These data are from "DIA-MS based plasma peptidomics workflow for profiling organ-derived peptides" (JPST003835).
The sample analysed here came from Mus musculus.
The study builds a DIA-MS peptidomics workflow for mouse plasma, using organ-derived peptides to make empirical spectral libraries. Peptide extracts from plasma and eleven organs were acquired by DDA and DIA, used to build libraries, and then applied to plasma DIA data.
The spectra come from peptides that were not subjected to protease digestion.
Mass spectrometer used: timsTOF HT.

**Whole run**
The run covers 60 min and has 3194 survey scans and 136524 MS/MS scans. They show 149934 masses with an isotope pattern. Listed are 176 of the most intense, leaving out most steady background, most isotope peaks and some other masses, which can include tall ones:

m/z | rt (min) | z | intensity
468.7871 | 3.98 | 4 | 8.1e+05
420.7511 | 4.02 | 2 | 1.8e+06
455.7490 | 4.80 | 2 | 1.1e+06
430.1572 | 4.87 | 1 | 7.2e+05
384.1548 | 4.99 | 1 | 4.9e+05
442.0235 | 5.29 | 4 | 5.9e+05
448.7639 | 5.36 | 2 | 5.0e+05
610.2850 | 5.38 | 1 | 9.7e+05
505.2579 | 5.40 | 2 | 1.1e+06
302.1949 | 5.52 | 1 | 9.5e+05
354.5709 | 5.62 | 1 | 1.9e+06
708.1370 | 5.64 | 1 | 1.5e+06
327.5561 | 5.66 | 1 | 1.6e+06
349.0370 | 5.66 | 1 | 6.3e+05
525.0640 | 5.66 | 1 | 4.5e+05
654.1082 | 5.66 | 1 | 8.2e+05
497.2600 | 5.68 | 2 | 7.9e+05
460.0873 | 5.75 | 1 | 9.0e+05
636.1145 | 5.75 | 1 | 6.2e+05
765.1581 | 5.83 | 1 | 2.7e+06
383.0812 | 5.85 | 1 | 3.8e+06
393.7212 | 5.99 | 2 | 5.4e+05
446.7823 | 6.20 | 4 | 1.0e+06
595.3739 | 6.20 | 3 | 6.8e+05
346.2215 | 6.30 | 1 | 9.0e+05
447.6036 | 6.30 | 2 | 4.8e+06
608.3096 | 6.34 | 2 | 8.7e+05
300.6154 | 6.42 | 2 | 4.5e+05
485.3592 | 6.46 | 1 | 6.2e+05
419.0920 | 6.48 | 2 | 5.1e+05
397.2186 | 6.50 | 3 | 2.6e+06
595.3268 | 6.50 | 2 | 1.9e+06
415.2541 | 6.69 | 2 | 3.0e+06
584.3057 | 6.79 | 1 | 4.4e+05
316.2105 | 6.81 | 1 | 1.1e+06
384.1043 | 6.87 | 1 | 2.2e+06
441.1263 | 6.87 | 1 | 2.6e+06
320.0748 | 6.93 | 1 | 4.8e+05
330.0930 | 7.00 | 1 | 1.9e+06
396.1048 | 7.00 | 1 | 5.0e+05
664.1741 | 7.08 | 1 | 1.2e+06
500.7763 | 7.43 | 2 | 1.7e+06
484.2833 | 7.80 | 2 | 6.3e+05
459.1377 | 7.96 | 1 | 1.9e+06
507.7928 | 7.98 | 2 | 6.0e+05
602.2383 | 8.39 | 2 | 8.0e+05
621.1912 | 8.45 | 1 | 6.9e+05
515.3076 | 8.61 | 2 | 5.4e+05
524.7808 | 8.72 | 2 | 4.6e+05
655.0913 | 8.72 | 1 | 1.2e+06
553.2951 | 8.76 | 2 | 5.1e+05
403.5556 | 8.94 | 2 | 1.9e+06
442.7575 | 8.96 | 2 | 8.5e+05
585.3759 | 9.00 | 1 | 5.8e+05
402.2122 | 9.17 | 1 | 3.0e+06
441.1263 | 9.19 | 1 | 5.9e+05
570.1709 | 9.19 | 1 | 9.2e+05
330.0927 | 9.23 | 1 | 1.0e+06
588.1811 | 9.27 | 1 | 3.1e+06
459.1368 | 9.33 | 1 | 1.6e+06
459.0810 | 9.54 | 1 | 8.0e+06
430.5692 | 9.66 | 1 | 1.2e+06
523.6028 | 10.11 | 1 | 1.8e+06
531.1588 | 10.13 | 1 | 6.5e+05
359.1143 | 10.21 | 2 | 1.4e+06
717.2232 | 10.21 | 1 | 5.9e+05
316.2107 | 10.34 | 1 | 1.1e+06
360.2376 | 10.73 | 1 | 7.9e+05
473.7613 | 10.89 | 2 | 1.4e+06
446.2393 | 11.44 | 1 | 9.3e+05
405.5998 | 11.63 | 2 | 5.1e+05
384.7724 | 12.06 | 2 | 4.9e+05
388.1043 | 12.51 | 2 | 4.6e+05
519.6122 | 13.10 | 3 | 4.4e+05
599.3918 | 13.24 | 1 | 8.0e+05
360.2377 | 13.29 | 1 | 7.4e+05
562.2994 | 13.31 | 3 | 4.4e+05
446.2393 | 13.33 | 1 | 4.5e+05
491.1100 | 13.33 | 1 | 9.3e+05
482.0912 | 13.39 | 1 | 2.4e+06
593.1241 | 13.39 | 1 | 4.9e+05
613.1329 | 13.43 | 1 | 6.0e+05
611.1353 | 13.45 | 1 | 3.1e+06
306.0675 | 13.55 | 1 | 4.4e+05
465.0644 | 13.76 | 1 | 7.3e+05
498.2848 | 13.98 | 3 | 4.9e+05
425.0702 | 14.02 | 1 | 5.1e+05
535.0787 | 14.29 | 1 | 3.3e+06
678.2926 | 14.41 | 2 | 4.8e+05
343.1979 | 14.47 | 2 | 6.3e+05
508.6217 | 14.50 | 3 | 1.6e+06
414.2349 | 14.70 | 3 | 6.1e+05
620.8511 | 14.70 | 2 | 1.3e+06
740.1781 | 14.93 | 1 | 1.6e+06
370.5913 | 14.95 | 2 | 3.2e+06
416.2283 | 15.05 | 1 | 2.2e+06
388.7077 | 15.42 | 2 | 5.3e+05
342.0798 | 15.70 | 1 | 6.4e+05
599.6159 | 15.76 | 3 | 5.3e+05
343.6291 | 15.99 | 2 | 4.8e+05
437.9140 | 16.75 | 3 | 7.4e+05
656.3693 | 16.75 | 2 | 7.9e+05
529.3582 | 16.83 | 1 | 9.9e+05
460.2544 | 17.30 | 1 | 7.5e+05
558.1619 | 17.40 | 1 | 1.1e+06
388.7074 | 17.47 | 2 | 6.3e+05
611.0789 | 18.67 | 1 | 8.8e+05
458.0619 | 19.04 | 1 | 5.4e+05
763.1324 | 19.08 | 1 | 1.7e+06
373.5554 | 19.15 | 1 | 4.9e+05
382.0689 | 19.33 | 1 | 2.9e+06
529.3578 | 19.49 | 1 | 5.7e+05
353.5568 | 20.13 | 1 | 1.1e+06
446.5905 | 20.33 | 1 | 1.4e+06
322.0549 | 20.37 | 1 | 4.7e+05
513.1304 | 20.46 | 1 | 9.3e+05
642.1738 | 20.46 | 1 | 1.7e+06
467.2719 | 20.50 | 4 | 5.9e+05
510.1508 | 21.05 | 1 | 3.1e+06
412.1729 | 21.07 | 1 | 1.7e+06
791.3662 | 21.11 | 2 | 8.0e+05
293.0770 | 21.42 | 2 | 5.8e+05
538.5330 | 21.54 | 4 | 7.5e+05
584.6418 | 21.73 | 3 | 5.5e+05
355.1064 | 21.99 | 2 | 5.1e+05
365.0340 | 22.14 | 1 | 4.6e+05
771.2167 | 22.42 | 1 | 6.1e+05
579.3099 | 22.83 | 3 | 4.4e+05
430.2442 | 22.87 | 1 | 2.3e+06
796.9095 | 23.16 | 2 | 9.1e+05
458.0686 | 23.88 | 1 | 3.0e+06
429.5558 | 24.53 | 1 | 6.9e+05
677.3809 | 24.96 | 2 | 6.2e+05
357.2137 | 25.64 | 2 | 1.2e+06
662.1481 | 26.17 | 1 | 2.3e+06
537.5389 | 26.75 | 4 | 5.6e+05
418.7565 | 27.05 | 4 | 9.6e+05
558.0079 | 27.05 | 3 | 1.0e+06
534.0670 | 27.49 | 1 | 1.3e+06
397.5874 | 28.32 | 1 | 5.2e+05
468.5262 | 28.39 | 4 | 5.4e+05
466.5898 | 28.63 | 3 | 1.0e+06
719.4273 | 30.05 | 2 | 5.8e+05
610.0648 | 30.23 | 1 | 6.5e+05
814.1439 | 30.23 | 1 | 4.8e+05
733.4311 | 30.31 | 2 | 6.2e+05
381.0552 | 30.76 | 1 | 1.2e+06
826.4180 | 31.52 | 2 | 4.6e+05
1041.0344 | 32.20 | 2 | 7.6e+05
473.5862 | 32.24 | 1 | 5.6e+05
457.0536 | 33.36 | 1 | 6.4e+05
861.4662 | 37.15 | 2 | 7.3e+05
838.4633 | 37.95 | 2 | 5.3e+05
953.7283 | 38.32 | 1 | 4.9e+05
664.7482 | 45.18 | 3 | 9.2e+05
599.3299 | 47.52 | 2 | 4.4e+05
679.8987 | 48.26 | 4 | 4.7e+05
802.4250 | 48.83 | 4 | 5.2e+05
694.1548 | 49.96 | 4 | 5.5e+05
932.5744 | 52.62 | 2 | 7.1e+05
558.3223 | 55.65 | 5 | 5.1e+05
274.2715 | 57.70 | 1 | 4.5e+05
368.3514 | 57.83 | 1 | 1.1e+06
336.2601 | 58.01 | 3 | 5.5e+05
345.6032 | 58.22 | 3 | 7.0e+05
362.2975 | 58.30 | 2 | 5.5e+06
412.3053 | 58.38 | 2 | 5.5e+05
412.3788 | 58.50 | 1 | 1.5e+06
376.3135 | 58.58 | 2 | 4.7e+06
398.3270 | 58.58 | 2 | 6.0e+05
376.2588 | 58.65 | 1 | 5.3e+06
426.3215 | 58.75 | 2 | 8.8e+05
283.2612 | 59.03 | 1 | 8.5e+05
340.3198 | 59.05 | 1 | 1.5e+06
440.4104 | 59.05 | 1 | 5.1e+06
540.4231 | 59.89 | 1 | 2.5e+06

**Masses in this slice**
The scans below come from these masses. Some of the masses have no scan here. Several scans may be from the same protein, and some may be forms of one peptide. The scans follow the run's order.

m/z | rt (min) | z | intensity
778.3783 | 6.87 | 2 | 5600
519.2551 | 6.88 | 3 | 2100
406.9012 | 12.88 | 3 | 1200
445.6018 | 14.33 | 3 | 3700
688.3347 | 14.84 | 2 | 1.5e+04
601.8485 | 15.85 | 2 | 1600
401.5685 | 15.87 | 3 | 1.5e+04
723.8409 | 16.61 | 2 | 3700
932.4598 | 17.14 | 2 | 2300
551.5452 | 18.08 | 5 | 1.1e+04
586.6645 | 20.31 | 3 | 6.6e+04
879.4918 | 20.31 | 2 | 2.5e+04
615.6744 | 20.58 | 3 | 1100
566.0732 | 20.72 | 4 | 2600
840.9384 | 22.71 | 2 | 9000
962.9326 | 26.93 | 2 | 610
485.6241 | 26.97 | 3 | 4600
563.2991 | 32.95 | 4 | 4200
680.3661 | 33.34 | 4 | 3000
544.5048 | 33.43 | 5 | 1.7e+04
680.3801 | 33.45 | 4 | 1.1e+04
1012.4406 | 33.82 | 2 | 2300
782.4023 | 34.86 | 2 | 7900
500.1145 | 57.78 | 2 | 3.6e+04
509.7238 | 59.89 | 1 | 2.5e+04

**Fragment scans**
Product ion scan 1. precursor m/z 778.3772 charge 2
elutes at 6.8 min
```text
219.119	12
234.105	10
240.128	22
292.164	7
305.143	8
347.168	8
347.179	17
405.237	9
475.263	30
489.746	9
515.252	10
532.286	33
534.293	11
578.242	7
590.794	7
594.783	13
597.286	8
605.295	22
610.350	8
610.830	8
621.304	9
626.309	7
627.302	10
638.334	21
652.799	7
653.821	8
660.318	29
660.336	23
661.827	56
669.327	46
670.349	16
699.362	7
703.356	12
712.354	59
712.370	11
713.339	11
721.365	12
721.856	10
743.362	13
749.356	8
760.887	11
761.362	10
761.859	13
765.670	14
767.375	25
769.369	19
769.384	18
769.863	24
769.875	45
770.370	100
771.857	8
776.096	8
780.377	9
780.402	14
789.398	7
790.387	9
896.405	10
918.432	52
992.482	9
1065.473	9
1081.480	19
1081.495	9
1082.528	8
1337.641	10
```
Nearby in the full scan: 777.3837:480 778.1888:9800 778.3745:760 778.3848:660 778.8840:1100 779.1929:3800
What it could be:
  AFQKYEEQRAATN (99%)
Fragment annotation: 234.105 = y2; 305.143 = y3; 532.286 = y5; 660.336 = y6; 789.398 = y7; 918.432 = y8; 1081.495 = y9; 605.295 = y10^2; 1337.641 = y11; 669.327 = y11^2; 347.168 = b3; 475.263 = b4; 638.334 = b5; 767.375 = b6; 896.405 = b7; 590.794 = b9^2; 626.309 = b10^2; 661.827 = b11^2; 712.354 = b12^2; 515.252 = y5-17; 660.318 = y11-18^2; 621.304 = b5-17; 749.356 = b6-18; 703.356 = b12-18^2; 769.369 = prec-18^2; 769.863 = prec-17^2; 292.164 = internal KY

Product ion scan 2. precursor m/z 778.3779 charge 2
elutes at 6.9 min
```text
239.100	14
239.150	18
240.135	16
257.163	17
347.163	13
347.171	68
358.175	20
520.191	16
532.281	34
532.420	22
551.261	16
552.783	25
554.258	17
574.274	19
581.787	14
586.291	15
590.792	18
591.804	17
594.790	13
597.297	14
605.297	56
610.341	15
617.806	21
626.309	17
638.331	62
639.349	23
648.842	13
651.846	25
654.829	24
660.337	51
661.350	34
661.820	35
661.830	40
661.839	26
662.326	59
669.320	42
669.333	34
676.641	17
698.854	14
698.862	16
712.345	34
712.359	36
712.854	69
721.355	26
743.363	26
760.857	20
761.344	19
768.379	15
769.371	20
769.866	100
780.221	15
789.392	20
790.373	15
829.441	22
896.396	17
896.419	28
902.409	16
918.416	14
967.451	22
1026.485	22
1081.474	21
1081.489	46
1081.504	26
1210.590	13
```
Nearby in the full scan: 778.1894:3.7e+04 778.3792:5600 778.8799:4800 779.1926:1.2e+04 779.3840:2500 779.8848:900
Same precursor as scan 1 and at about the same time. The peaks in common include scan 1's b12^2, y5, y6, y7, y8, y9, y10^2 and y11^2.
What it could be:
  AFQKYEEQRAATN (99%)
Fragment annotation: 532.281 = y5; 660.337 = y6; 789.392 = y7; 918.416 = y8; 1081.489 = y9; 605.297 = y10^2; 669.320 = y11^2; 347.171 = b3; 638.331 = b5; 896.419 = b7; 590.792 = b9^2; 626.309 = b10^2; 661.830 = b11^2; 712.359 = b12^2; 358.175 = y4-18; 581.787 = b9-18^2; 617.806 = b10-17^2; 769.371 = prec-18^2; 769.866 = prec-17^2; 257.163 = internal QK; 662.326 = b11^2+i

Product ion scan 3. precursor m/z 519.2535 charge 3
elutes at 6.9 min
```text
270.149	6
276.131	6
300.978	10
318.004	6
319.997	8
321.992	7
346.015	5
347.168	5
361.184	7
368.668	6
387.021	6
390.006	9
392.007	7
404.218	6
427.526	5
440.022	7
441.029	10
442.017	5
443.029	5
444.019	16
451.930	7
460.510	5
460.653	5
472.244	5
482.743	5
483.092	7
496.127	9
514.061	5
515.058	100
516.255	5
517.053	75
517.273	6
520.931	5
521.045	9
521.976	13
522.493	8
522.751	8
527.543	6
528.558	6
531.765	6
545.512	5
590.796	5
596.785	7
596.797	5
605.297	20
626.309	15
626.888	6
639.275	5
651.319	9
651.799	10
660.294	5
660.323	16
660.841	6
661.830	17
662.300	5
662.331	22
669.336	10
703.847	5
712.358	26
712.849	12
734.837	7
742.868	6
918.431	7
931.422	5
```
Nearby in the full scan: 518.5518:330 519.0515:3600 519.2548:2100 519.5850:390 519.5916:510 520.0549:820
The same neutral mass as scan 1, at another charge and at about the same time. Recurring here: that scan's b3, b9^2, b10^2, b11^2, b12^2, y8, y10^2 and y11^2.
What it could be:
  AFQKYEEQRAATN (99%)
Fragment annotation: 918.431 = y8; 605.297 = y10^2; 669.336 = y11^2; 742.868 = y12^2; 347.168 = b3; 590.796 = b9^2; 626.309 = b10^2; 661.830 = b11^2; 712.358 = b12^2; 596.785 = y10-17^2; 660.323 = y11-18^2; 703.847 = b12-17^2; 662.331 = b11^2+i

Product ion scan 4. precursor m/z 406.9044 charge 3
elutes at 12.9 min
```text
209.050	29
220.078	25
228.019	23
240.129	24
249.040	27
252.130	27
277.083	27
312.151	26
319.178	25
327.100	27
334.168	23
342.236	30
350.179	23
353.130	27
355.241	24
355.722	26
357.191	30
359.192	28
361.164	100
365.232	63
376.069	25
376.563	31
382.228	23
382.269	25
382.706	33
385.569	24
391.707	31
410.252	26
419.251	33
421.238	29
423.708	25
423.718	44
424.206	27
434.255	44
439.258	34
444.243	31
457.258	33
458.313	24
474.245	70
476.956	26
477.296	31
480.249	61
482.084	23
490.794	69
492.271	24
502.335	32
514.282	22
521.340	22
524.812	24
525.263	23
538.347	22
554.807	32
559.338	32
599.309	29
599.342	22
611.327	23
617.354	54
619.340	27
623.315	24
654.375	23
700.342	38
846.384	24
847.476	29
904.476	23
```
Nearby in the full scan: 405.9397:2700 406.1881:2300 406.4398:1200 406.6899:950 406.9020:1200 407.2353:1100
What it could be:
  M(ox)RGLKDELLK (90%)
Fragment annotation: 617.354 = y5; 361.164 = b3; 474.245 = b4; 359.192 = b6^2; 423.708 = b7^2; 480.249 = b8^2; 599.342 = y5-18; 410.252 = b4-64; 538.347 = b5-64; 700.342 = b6-17; 350.179 = b6-18^2; 385.569 = prec-64^3; 424.206 = b7^2+i

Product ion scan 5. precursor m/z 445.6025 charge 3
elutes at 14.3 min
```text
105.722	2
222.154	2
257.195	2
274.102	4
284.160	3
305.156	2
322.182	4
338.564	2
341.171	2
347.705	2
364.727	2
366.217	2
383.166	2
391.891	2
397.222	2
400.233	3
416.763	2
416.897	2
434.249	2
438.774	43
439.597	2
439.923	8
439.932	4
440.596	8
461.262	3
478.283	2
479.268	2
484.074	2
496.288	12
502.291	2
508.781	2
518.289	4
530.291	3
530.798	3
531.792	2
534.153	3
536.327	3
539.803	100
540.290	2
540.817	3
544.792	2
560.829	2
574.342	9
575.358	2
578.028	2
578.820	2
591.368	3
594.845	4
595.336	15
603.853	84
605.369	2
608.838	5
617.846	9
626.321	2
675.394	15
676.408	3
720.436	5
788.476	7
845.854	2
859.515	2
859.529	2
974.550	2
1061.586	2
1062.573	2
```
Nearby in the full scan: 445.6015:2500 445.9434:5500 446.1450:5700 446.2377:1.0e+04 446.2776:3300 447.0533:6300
What it could be:
  KKSDALTLRFR (99%)
Fragment annotation: 322.182 = y2; 478.283 = y3; 591.368 = y4; 438.774 = y7^2; 496.288 = y8^2; 539.803 = y9^2; 603.853 = y10^2; 257.195 = b2; 530.291 = b5; 305.156 = y2-17; 461.262 = y3-17; 574.342 = y4-17; 675.394 = y5-17; 788.476 = y6-17; 859.515 = y7-17; 974.550 = y8-17; 1061.586 = y9-17; 530.798 = y9-18^2; 594.845 = y10-18^2; 595.336 = y10-17^2; 439.597 = prec-18^3; 439.923 = prec-17^3; 274.102 = internal SDA; 439.932 = prec-18^3+i

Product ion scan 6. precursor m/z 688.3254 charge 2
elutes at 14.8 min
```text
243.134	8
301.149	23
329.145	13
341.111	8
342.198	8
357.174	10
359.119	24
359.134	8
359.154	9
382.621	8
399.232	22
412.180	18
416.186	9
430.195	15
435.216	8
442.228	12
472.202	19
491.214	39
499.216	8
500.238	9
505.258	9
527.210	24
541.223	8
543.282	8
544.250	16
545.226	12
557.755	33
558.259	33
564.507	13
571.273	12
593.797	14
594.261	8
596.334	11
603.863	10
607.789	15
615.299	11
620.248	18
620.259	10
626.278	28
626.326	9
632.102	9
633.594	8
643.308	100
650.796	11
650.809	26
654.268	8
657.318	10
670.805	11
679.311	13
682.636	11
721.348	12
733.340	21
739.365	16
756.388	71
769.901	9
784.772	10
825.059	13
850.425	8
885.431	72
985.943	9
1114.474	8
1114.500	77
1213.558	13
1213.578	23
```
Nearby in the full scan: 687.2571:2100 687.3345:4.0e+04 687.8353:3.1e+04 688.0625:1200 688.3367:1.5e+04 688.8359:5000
What it could be:
  DEKGNVLEGGDVSG (99%)
Fragment annotation: 491.214 = y6; 620.248 = y7; 733.340 = y8; 430.195 = b4; 643.308 = b6; 756.388 = b7; 885.431 = b8; 500.238 = b10^2; 1114.500 = b11; 557.755 = b11^2; 1213.578 = b12; 650.809 = b13^2; 359.154 = y4-18; 412.180 = b4-18; 527.210 = b5-17; 626.278 = b6-17; 739.365 = b7-17; 679.311 = prec-18^2; 243.134 = internal LE; 329.145 = internal GGDV; 359.119 = internal EGGD; 558.259 = b11^2+i

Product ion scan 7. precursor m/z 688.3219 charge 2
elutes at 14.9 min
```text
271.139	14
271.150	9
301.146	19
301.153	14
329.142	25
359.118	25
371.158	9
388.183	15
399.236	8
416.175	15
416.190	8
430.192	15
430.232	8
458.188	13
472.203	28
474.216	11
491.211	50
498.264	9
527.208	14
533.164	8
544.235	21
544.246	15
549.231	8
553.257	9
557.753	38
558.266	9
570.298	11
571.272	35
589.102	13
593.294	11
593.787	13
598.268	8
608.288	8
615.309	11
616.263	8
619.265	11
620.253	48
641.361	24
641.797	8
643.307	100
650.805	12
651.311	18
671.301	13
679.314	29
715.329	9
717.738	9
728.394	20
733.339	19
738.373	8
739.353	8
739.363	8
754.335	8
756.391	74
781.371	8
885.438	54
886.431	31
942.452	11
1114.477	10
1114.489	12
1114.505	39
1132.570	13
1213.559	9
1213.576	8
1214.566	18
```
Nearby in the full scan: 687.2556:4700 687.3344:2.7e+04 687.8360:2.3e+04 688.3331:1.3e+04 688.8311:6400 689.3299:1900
Same precursor as scan 6 and at about the same time. The peaks in common include that scan's b8, b11, b11^2, b12, b13^2, y6, y7 and y8.
What it could be:
  DEKGNVLEGGDVSG (99%)
Fragment annotation: 491.211 = y6; 620.253 = y7; 733.339 = y8; 430.192 = b4; 544.235 = b5; 643.307 = b6; 756.391 = b7; 885.438 = b8; 942.452 = b9; 1114.505 = b11; 557.753 = b11^2; 1213.576 = b12; 650.805 = b13^2; 416.175 = y5-18; 715.329 = y8-18; 527.208 = b5-17; 738.373 = b7-18; 739.363 = b7-17; 641.797 = b13-18^2; 615.309 = a6; 728.394 = a7; 679.314 = prec-18^2; 271.139 = internal GNV; 359.118 = internal EGGD; 399.236 = internal KGNV; 651.311 = b13^2+i

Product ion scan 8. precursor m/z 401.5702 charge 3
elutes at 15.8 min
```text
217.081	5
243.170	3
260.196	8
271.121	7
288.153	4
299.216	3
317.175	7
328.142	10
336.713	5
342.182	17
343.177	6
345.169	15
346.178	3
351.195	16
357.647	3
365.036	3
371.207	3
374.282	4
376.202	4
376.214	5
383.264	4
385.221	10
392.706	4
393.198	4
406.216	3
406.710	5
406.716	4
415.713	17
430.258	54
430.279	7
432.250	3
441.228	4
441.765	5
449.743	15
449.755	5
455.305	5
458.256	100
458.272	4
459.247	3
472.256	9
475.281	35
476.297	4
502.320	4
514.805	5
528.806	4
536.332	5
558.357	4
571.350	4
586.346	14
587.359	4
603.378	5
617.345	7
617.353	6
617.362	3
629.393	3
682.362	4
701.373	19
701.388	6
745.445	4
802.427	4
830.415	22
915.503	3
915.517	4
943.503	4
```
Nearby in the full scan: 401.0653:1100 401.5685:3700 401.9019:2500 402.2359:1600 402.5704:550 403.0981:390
Against scan 4, the neutral mass is about 16.00 Da lighter. Shared peaks include scan 4's y5. Shifted by that mass, divided by the ion's charge: scan 4's b3 to 345.169, b6^2 to 351.195, b7^2 to 415.713, b8^2 to 472.256.
What it could be:
  MRGLKDELLK (99%)
Fragment annotation: 260.196 = y2; 502.320 = y4; 617.353 = y5; 745.445 = y6; 458.272 = y8^2; 536.332 = y9^2; 288.153 = b2; 345.169 = b3; 458.256 = b4; 586.346 = b5; 701.373 = b6; 351.195 = b6^2; 830.415 = b7; 415.713 = b7^2; 943.503 = b8; 472.256 = b8^2; 528.806 = b9^2; 243.170 = y2-17; 271.121 = b2-17; 328.142 = b3-17; 441.228 = b4-17; 342.182 = b6-18^2; 406.710 = b7-18^2; 317.175 = a3; 430.258 = a4; 558.357 = a5; 802.427 = a7; 915.503 = a8

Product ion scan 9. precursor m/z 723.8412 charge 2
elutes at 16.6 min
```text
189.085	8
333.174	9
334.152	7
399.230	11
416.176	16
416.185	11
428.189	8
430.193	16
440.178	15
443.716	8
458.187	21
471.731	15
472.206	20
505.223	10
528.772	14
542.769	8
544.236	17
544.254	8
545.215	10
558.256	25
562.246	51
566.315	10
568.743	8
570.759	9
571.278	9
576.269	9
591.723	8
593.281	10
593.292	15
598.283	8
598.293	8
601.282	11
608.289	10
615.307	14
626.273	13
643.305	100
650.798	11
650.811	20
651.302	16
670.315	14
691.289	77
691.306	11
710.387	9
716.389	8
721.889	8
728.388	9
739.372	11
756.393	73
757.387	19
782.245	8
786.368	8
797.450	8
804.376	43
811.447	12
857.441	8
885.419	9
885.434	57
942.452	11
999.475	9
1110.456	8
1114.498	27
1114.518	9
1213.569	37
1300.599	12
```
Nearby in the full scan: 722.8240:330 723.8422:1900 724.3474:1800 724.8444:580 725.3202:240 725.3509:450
Relative to scan 6, the neutral mass is about 71.03 Da heavier. The peaks in common include scan 6's b4, b6, b7, b8, b11, b12 and b13^2. Moved by the same mass: that scan's y6 to 562.246 (y7 here), y7 to 691.289 (y8 here), y8 to 804.376 (y9 here).
What it could be:
  DEKGNVLEGGDVSGA (99%)
Fragment annotation: 333.174 = y4; 505.223 = y6; 562.246 = y7; 691.289 = y8; 804.376 = y9; 430.193 = b4; 544.236 = b5; 643.305 = b6; 756.393 = b7; 885.434 = b8; 942.452 = b9; 471.731 = b9^2; 999.475 = b10; 1114.498 = b11; 1213.569 = b12; 1300.599 = b13; 650.811 = b13^2; 786.368 = y9-18; 593.292 = y13-17^2; 626.273 = b6-17; 739.372 = b7-17; 598.283 = b12-18^2; 670.315 = b14-18^2; 615.307 = a6; 728.388 = a7; 857.441 = a8

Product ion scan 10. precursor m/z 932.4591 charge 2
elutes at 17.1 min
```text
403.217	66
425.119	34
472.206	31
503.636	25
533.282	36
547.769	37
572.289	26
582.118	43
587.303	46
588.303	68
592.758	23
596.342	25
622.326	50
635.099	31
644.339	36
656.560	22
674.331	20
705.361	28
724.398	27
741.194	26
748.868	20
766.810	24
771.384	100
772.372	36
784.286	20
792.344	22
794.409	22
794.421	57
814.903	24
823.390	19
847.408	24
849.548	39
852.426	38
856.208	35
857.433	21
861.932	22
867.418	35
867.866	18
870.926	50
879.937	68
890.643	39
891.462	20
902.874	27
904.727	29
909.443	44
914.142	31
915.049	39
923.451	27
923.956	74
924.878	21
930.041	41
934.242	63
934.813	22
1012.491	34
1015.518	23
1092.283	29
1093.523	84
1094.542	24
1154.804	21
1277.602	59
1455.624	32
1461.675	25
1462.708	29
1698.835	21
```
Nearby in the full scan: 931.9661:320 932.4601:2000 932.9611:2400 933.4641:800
What it could be:
  VHQSVATEGPSPSPSPSLS (99%)
Fragment annotation: 403.217 = y4; 587.303 = y6; 674.331 = y7; 771.384 = y8; 1012.491 = y11; 622.326 = b6; 852.426 = b8; 909.443 = b9; 1093.523 = b11; 1277.602 = b13; 1461.675 = b15; 823.390 = b17^2; 879.937 = b18^2; 533.282 = b5-18; 705.361 = b7-18; 870.926 = b18-18^2; 923.451 = prec-18^2; 923.956 = prec-17^2

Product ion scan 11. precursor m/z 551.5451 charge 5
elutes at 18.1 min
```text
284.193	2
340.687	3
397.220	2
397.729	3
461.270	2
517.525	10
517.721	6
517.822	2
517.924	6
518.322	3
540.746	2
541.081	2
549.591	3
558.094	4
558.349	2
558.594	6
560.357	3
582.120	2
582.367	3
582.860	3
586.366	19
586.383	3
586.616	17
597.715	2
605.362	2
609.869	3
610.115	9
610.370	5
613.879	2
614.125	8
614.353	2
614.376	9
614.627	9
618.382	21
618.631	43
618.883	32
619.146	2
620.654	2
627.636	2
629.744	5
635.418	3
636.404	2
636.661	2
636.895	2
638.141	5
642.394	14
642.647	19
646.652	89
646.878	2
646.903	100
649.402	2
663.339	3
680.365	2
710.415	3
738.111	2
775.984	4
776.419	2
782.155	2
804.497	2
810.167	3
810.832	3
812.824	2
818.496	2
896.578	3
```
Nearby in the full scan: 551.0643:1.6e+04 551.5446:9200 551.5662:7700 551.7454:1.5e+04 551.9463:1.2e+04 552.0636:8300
What it could be:
  GILQLQRKIKREQKLKIWYRR (90%)
Fragment annotation: 680.365 = y4; 340.687 = y4^2; 397.220 = y5^2; 461.270 = y6^2; 517.822 = y7^2; 710.415 = y10^2; 517.525 = y19^5; 284.193 = b3; 663.339 = y4-17; 776.419 = y5-17; 517.721 = y19^5+i; 517.924 = y19^5+2i; 518.322 = y7^2+i

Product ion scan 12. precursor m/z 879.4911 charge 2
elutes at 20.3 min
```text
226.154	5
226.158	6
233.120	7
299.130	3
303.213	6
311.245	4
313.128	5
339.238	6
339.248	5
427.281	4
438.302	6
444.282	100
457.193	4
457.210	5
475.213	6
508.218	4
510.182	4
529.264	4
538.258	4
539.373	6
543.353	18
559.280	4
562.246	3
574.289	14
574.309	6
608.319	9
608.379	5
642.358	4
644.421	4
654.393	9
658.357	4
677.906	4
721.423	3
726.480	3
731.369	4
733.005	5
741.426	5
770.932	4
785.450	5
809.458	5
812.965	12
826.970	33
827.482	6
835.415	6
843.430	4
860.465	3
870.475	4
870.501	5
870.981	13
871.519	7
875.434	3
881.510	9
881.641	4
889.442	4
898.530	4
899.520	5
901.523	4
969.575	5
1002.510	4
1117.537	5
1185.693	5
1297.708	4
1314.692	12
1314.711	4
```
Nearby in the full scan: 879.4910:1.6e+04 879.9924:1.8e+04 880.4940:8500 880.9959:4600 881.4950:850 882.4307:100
What it could be:
  STQSAVSKAGAGAVVPKLS (99%)
Fragment annotation: 444.282 = y4; 543.353 = y5; 898.530 = y10; 969.575 = y11; 677.906 = y15^2; 721.423 = y16^2; 785.450 = y17^2; 475.213 = b5; 574.289 = b6; 608.319 = b14^2; 1314.692 = b15; 826.970 = b18^2; 881.510 = y10-17; 299.130 = b3-18; 457.210 = b5-18; 843.430 = b9-17; 870.475 = prec-18^2; 870.981 = prec-17^2; 226.154 = internal PK; 339.238 = internal PKL

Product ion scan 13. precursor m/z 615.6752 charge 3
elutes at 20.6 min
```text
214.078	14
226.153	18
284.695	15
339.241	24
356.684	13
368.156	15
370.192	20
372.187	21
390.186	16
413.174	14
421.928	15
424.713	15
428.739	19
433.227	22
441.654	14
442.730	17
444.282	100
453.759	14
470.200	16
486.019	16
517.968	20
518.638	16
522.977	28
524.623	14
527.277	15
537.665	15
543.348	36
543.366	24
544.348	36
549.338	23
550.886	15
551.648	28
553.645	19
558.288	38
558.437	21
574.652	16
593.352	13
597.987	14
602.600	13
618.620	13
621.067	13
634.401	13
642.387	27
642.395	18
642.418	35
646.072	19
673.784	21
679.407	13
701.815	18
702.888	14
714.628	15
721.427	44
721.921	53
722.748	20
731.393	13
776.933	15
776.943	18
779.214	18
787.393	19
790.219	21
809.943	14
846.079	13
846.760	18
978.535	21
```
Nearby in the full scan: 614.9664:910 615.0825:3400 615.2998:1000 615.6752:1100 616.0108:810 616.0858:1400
Compared with scan 12, this peptide measures about 87.04 Da heavier. The peaks in common include scan 12's y4, y5 and y16^2.
What it could be:
  SSTQSAVSKAGAGAVVPKLS (90%)
Fragment annotation: 444.282 = y4; 543.348 = y5; 642.418 = y6; 549.338 = y12^2; 642.387 = y14^2; 721.427 = y16^2; 776.943 = y17-17^2; 339.241 = internal PKL

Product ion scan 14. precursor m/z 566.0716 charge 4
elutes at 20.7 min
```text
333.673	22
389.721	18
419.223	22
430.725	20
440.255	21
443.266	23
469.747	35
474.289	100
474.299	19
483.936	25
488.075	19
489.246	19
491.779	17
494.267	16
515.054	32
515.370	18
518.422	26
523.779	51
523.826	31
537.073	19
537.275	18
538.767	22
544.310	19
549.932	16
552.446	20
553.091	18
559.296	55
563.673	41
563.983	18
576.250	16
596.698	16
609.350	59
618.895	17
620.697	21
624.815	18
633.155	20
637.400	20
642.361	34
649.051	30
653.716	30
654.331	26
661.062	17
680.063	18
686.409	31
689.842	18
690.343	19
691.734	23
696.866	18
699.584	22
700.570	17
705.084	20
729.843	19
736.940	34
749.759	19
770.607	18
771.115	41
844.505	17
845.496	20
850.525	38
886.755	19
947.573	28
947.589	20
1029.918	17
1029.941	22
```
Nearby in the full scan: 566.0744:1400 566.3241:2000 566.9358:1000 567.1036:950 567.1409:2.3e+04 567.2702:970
What it could be:
  STQSAVSKAGAGAVVPKLSHLPR (90%)
Fragment annotation: 609.350 = y5; 850.525 = y7; 947.573 = y8; 474.289 = y8^2; 523.826 = y9^2; 637.400 = y12^2; 736.940 = y15^2; 844.505 = y17^2; 649.051 = y20^3; 691.734 = y21^3; 430.725 = b9^2

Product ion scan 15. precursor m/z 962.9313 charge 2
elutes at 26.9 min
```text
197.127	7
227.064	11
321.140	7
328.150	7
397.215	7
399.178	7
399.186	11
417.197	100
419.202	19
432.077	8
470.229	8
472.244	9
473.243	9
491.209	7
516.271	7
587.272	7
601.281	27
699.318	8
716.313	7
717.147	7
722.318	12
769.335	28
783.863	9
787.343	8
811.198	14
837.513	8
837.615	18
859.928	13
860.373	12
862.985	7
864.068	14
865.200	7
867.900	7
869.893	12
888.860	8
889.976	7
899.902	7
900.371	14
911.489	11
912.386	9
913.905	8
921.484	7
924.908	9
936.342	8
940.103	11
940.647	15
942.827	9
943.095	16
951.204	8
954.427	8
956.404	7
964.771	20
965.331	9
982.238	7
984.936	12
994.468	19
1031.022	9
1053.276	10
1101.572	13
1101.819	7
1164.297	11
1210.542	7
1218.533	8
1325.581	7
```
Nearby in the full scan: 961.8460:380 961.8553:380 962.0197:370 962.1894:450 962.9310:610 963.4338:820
What it could be:
  GTAEIEDAMADHPAVPETA (90%)
Fragment annotation: 417.197 = y4; 516.271 = y5; 783.863 = y15^2; 472.244 = b5; 601.281 = b6; 716.313 = b7; 787.343 = b8; 867.900 = b17^2; 399.186 = y4-18; 769.335 = b8-18; 900.371 = b9-18; 954.427 = prec-17^2; 328.150 = internal PET

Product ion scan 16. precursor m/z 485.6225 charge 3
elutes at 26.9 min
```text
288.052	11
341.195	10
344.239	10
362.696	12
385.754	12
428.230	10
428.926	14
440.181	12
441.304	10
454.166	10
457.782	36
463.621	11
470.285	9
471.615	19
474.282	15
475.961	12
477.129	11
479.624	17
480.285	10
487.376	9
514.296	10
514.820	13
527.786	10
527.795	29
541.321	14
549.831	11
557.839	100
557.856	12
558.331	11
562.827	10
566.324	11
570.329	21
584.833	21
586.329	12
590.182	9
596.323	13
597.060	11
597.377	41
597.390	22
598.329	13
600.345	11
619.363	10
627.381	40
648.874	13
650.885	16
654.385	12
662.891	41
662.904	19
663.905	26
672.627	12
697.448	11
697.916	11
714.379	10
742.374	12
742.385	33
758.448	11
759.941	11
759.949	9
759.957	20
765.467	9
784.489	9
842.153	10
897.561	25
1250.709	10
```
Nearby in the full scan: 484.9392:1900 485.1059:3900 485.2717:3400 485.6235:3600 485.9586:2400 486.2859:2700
What it could be:
  (ac)-AARSLGSGVGRLLR (99%)
Fragment annotation: 385.754 = y7^2; 457.782 = y9^2; 557.839 = y11^2; 341.195 = b3; 428.230 = b4; 598.329 = b6; 742.385 = b8; 527.795 = b11^2; 597.377 = y5-17; 627.381 = y12-17^2; 662.891 = y13-17^2; 362.696 = b8-18^2; 479.624 = prec-18^3

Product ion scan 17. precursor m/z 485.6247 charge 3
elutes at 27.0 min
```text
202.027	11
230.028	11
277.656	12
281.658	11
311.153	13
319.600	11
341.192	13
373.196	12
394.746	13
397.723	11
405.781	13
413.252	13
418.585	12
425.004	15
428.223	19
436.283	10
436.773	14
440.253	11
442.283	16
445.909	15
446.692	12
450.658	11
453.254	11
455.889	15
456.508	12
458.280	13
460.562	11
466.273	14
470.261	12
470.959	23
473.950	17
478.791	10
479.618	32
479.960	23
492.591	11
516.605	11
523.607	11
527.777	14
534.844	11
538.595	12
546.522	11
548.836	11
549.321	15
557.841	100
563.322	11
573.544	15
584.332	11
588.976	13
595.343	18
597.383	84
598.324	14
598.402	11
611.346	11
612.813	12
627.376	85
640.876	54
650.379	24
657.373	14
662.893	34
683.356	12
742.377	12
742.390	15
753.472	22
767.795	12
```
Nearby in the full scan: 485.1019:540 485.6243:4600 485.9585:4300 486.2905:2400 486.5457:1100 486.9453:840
Same precursor as scan 16 and at about the same time. Shared peaks include scan 16's b3, b4, b6, b8 and y11^2.
What it could be:
  (ac)-AARSLGSGVGRLLR (90%)
Fragment annotation: 557.841 = y11^2; 341.192 = b3; 428.223 = b4; 598.324 = b6; 742.390 = b8; 584.332 = b12^2; 640.876 = b13^2; 597.383 = y5-17; 753.472 = y7-17; 548.836 = y11-18^2; 549.321 = y11-17^2; 627.376 = y12-17^2; 662.893 = y13-17^2; 479.618 = prec-18^3

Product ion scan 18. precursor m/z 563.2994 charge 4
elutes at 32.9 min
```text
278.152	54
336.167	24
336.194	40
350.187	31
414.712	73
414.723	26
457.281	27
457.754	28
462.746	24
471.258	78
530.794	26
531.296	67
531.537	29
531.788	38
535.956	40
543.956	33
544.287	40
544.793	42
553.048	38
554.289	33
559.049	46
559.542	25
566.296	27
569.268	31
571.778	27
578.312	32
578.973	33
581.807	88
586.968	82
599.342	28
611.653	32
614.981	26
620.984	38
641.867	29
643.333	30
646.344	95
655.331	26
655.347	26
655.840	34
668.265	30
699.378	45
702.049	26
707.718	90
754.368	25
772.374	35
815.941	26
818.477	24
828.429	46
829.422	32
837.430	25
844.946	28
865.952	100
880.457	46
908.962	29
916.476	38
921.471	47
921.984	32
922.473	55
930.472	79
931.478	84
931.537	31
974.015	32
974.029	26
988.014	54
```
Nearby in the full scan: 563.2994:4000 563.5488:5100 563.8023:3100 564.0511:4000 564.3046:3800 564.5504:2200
What it could be:
  (ac)-SGKDRIEIFPSRMAQTIMK (99%)
Fragment annotation: 278.152 = y2; 581.807 = y10^2; 655.347 = y11^2; 707.718 = y18^3; 699.378 = b6; 350.187 = b6^2; 828.429 = b7; 414.712 = b7^2; 471.258 = b8^2; 544.793 = b9^2; 544.287 = b14^3; 586.968 = b15^3; 930.472 = b16^2; 646.344 = y11-18^2; 569.268 = b5-17; 462.746 = b8-17^2; 921.471 = b16-18^2; 559.049 = prec-17^4

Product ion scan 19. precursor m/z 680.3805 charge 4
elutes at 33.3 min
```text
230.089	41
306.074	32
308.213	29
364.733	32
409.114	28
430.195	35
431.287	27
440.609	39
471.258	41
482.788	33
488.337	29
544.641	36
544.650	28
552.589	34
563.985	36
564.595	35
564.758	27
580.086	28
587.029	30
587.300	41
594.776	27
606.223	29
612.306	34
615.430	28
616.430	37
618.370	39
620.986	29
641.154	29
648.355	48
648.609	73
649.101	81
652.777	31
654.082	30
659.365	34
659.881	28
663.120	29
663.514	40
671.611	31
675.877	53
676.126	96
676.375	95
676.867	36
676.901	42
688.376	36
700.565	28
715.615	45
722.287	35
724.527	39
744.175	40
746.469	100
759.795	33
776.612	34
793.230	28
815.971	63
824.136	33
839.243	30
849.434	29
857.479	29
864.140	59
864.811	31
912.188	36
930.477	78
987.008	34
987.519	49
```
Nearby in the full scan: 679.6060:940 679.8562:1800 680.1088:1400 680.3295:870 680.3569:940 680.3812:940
Compared with scan 18, this peptide measures about 468.32 Da heavier. Recurring here: scan 18's b8^2 and b16^2. Shifted by that mass, divided by the ion's charge: that scan's y2 to 746.469 (y6 here), y10^2 to 815.971 (y14^2 here).
What it could be:
  (ac)-SGKDRIEIFPSRMAQTIMKARLK (90%)
Fragment annotation: 615.430 = y5; 308.213 = y5^2; 746.469 = y6; 815.971 = y14^2; 430.195 = b4; 471.258 = b8^2; 930.477 = b16^2; 987.008 = b17^2; 675.877 = prec-18^4; 676.126 = prec-17^4; 676.375 = prec-17^4+i

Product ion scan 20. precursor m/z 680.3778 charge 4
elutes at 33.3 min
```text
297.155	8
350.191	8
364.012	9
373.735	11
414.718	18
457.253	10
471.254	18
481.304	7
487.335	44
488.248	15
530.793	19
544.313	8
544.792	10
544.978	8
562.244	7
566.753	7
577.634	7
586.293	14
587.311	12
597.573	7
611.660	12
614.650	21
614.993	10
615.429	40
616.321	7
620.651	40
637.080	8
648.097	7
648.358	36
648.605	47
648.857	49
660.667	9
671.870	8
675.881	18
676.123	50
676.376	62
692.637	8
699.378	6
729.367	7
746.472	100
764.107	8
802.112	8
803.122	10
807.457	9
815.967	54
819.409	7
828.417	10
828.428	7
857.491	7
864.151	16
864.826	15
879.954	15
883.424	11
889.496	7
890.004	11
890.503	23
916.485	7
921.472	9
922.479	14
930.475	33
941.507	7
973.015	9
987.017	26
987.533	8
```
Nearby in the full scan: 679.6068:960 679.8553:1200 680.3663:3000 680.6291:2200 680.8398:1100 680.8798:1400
Same precursor as scan 19 and at about the same time. The peaks in common include that scan's b8^2, b16^2, b17^2, y5, y6 and y14^2.
What it could be:
  (ac)-SGKDRIEIFPSRMAQTIMKARLK (99%)
Fragment annotation: 487.335 = y4; 615.429 = y5; 746.472 = y6; 373.735 = y6^2; 815.967 = y14^2; 544.313 = y14^3; 889.496 = y15^2; 802.112 = y20^3; 586.293 = b5; 699.378 = b6; 350.191 = b6^2; 828.417 = b7; 414.718 = b7^2; 941.507 = b8; 471.254 = b8^2; 544.792 = b9^2; 879.954 = b15^2; 930.475 = b16^2; 620.651 = b16^3; 987.017 = b17^2; 807.457 = y14-17^2; 297.155 = b3-18; 921.472 = b16-18^2; 675.881 = prec-18^4; 676.123 = prec-17^4; 457.253 = internal GKDR; 676.376 = prec-17^4+i; 890.004 = y15^2+i; 890.503 = y15^2+2i

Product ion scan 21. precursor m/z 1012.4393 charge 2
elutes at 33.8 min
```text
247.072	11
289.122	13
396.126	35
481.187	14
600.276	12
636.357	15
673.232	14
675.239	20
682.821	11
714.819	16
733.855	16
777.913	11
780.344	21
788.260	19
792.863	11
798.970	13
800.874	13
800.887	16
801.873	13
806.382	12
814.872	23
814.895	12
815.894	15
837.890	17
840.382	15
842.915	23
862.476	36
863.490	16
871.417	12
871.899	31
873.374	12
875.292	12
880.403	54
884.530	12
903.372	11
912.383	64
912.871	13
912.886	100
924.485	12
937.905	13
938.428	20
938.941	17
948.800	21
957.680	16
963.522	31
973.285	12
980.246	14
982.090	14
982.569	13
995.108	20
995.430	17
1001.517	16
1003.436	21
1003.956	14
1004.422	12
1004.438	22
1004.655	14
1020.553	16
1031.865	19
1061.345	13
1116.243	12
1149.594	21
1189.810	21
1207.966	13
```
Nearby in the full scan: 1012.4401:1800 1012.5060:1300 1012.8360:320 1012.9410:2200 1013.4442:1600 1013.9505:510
What it could be:
  SLPSHLNLTGESDGGYMDM (99%)
Fragment annotation: 396.126 = y3; 673.232 = y6; 788.260 = y7; 875.292 = y8; 1061.345 = y10; 912.383 = y17^2; 862.476 = b8; 963.522 = b9; 1020.553 = b10; 1149.594 = b11; 814.872 = b16^2; 880.403 = b17^2; 937.905 = b18^2; 247.072 = y2-18; 903.372 = y17-18^2; 806.382 = b16-17^2; 871.899 = b17-17^2; 1003.436 = prec-18^2; 912.886 = y17^2+i

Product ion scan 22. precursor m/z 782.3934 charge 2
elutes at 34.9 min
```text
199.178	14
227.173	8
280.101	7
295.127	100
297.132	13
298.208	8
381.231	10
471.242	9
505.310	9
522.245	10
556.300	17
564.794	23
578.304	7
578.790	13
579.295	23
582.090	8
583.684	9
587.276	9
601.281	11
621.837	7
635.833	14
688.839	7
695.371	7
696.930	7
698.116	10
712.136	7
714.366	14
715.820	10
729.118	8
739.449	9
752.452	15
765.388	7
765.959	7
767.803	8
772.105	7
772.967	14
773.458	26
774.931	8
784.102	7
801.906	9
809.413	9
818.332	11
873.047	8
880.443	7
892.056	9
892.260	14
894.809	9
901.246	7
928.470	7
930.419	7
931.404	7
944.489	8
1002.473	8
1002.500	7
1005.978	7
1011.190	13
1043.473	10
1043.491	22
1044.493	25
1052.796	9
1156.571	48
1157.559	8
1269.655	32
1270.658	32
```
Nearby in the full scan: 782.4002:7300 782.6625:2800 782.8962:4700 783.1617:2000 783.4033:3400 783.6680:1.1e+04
What it could be:
  LLAEEKDEDLLFE (99%)
Fragment annotation: 295.127 = y2; 227.173 = b2; 298.208 = b3; 556.300 = b5; 928.470 = b8; 1043.491 = b9; 522.245 = b9^2; 1156.571 = b10; 578.790 = b10^2; 1269.655 = b11; 199.178 = a2; 471.242 = internal EDLL; 1044.493 = b9+i; 1270.658 = b11+i

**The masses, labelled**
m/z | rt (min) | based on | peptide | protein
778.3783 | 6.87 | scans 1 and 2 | AFQKYEEQRAATN | Acss1
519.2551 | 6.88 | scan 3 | AFQKYEEQRAATN | Acss1
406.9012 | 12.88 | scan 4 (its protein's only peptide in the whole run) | M(ox)RGLKDELLK | Swap70 (rests on one peptide)
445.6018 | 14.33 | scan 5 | KKSDALTLRFR | Atp6v1d
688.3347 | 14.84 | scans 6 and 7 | DEKGNVLEGGDVSG | Acss1
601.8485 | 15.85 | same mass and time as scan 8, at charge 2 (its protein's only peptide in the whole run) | MRGLKDELLK | Swap70 (rests on one peptide)
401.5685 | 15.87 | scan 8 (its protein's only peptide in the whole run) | MRGLKDELLK | Swap70 (rests on one peptide)
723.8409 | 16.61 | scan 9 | DEKGNVLEGGDVSGA | Acss1
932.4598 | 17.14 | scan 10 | VHQSVATEGPSPSPSPSLS | Ndufs7
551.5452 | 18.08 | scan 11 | GILQLQRKIKREQKLKIWYRR | Ndufs7
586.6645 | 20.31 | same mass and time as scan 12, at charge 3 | STQSAVSKAGAGAVVPKLS | Ndufs7
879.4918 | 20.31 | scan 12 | STQSAVSKAGAGAVVPKLS | Ndufs7
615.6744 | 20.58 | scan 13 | SSTQSAVSKAGAGAVVPKLS | Ndufs7
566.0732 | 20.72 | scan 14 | STQSAVSKAGAGAVVPKLSHLPR | Ndufs7
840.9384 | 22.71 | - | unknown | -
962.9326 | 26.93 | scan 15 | GTAEIEDAMADHPAVPETA | Acss1
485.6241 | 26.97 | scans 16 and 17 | (ac)-AARSLGSGVGRLLR | Acss1
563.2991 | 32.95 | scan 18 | (ac)-SGKDRIEIFPSRMAQTIMK | Atp6v1d
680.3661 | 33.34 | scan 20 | (ac)-SGKDRIEIFPSRMAQTIMKARLK | Atp6v1d
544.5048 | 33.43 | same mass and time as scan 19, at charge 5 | (ac)-SGKDRIEIFPSRMAQTIMKARLK | Atp6v1d
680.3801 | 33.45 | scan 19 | (ac)-SGKDRIEIFPSRMAQTIMKARLK | Atp6v1d
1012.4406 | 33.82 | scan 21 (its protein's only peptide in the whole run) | SLPSHLNLTGESDGGYMDM | Pdgfrb (rests on one peptide)
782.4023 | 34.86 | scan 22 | LLAEEKDEDLLFE | Atp6v1d
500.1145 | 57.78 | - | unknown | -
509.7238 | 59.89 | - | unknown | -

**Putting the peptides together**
- Scans 1, 2, 3, 6, 7, 9, 15, 16 and 17: 5 peptides of Acetyl-coenzyme A synthetase 2-like, mitochondrial (Acss1, Q99NB1). These scans cover residues 2-15, 475-489, 554-572 and 670-682 of its 682 residues.
- Scans 5, 18, 19, 20 and 22: 4 peptides of V-type proton ATPase subunit D (Atp6v1d, P57746). These scans cover residues 2-24, 35-45 and 235-247 of its 247 residues.
- Scans 10, 11, 12, 13 and 14: 5 peptides of NADH dehydrogenase [ubiquinone] iron-sulfur protein 7, mitochondrial (Ndufs7, Q9DC70). These scans cover residues 27-68 and 204-224 of its 224 residues.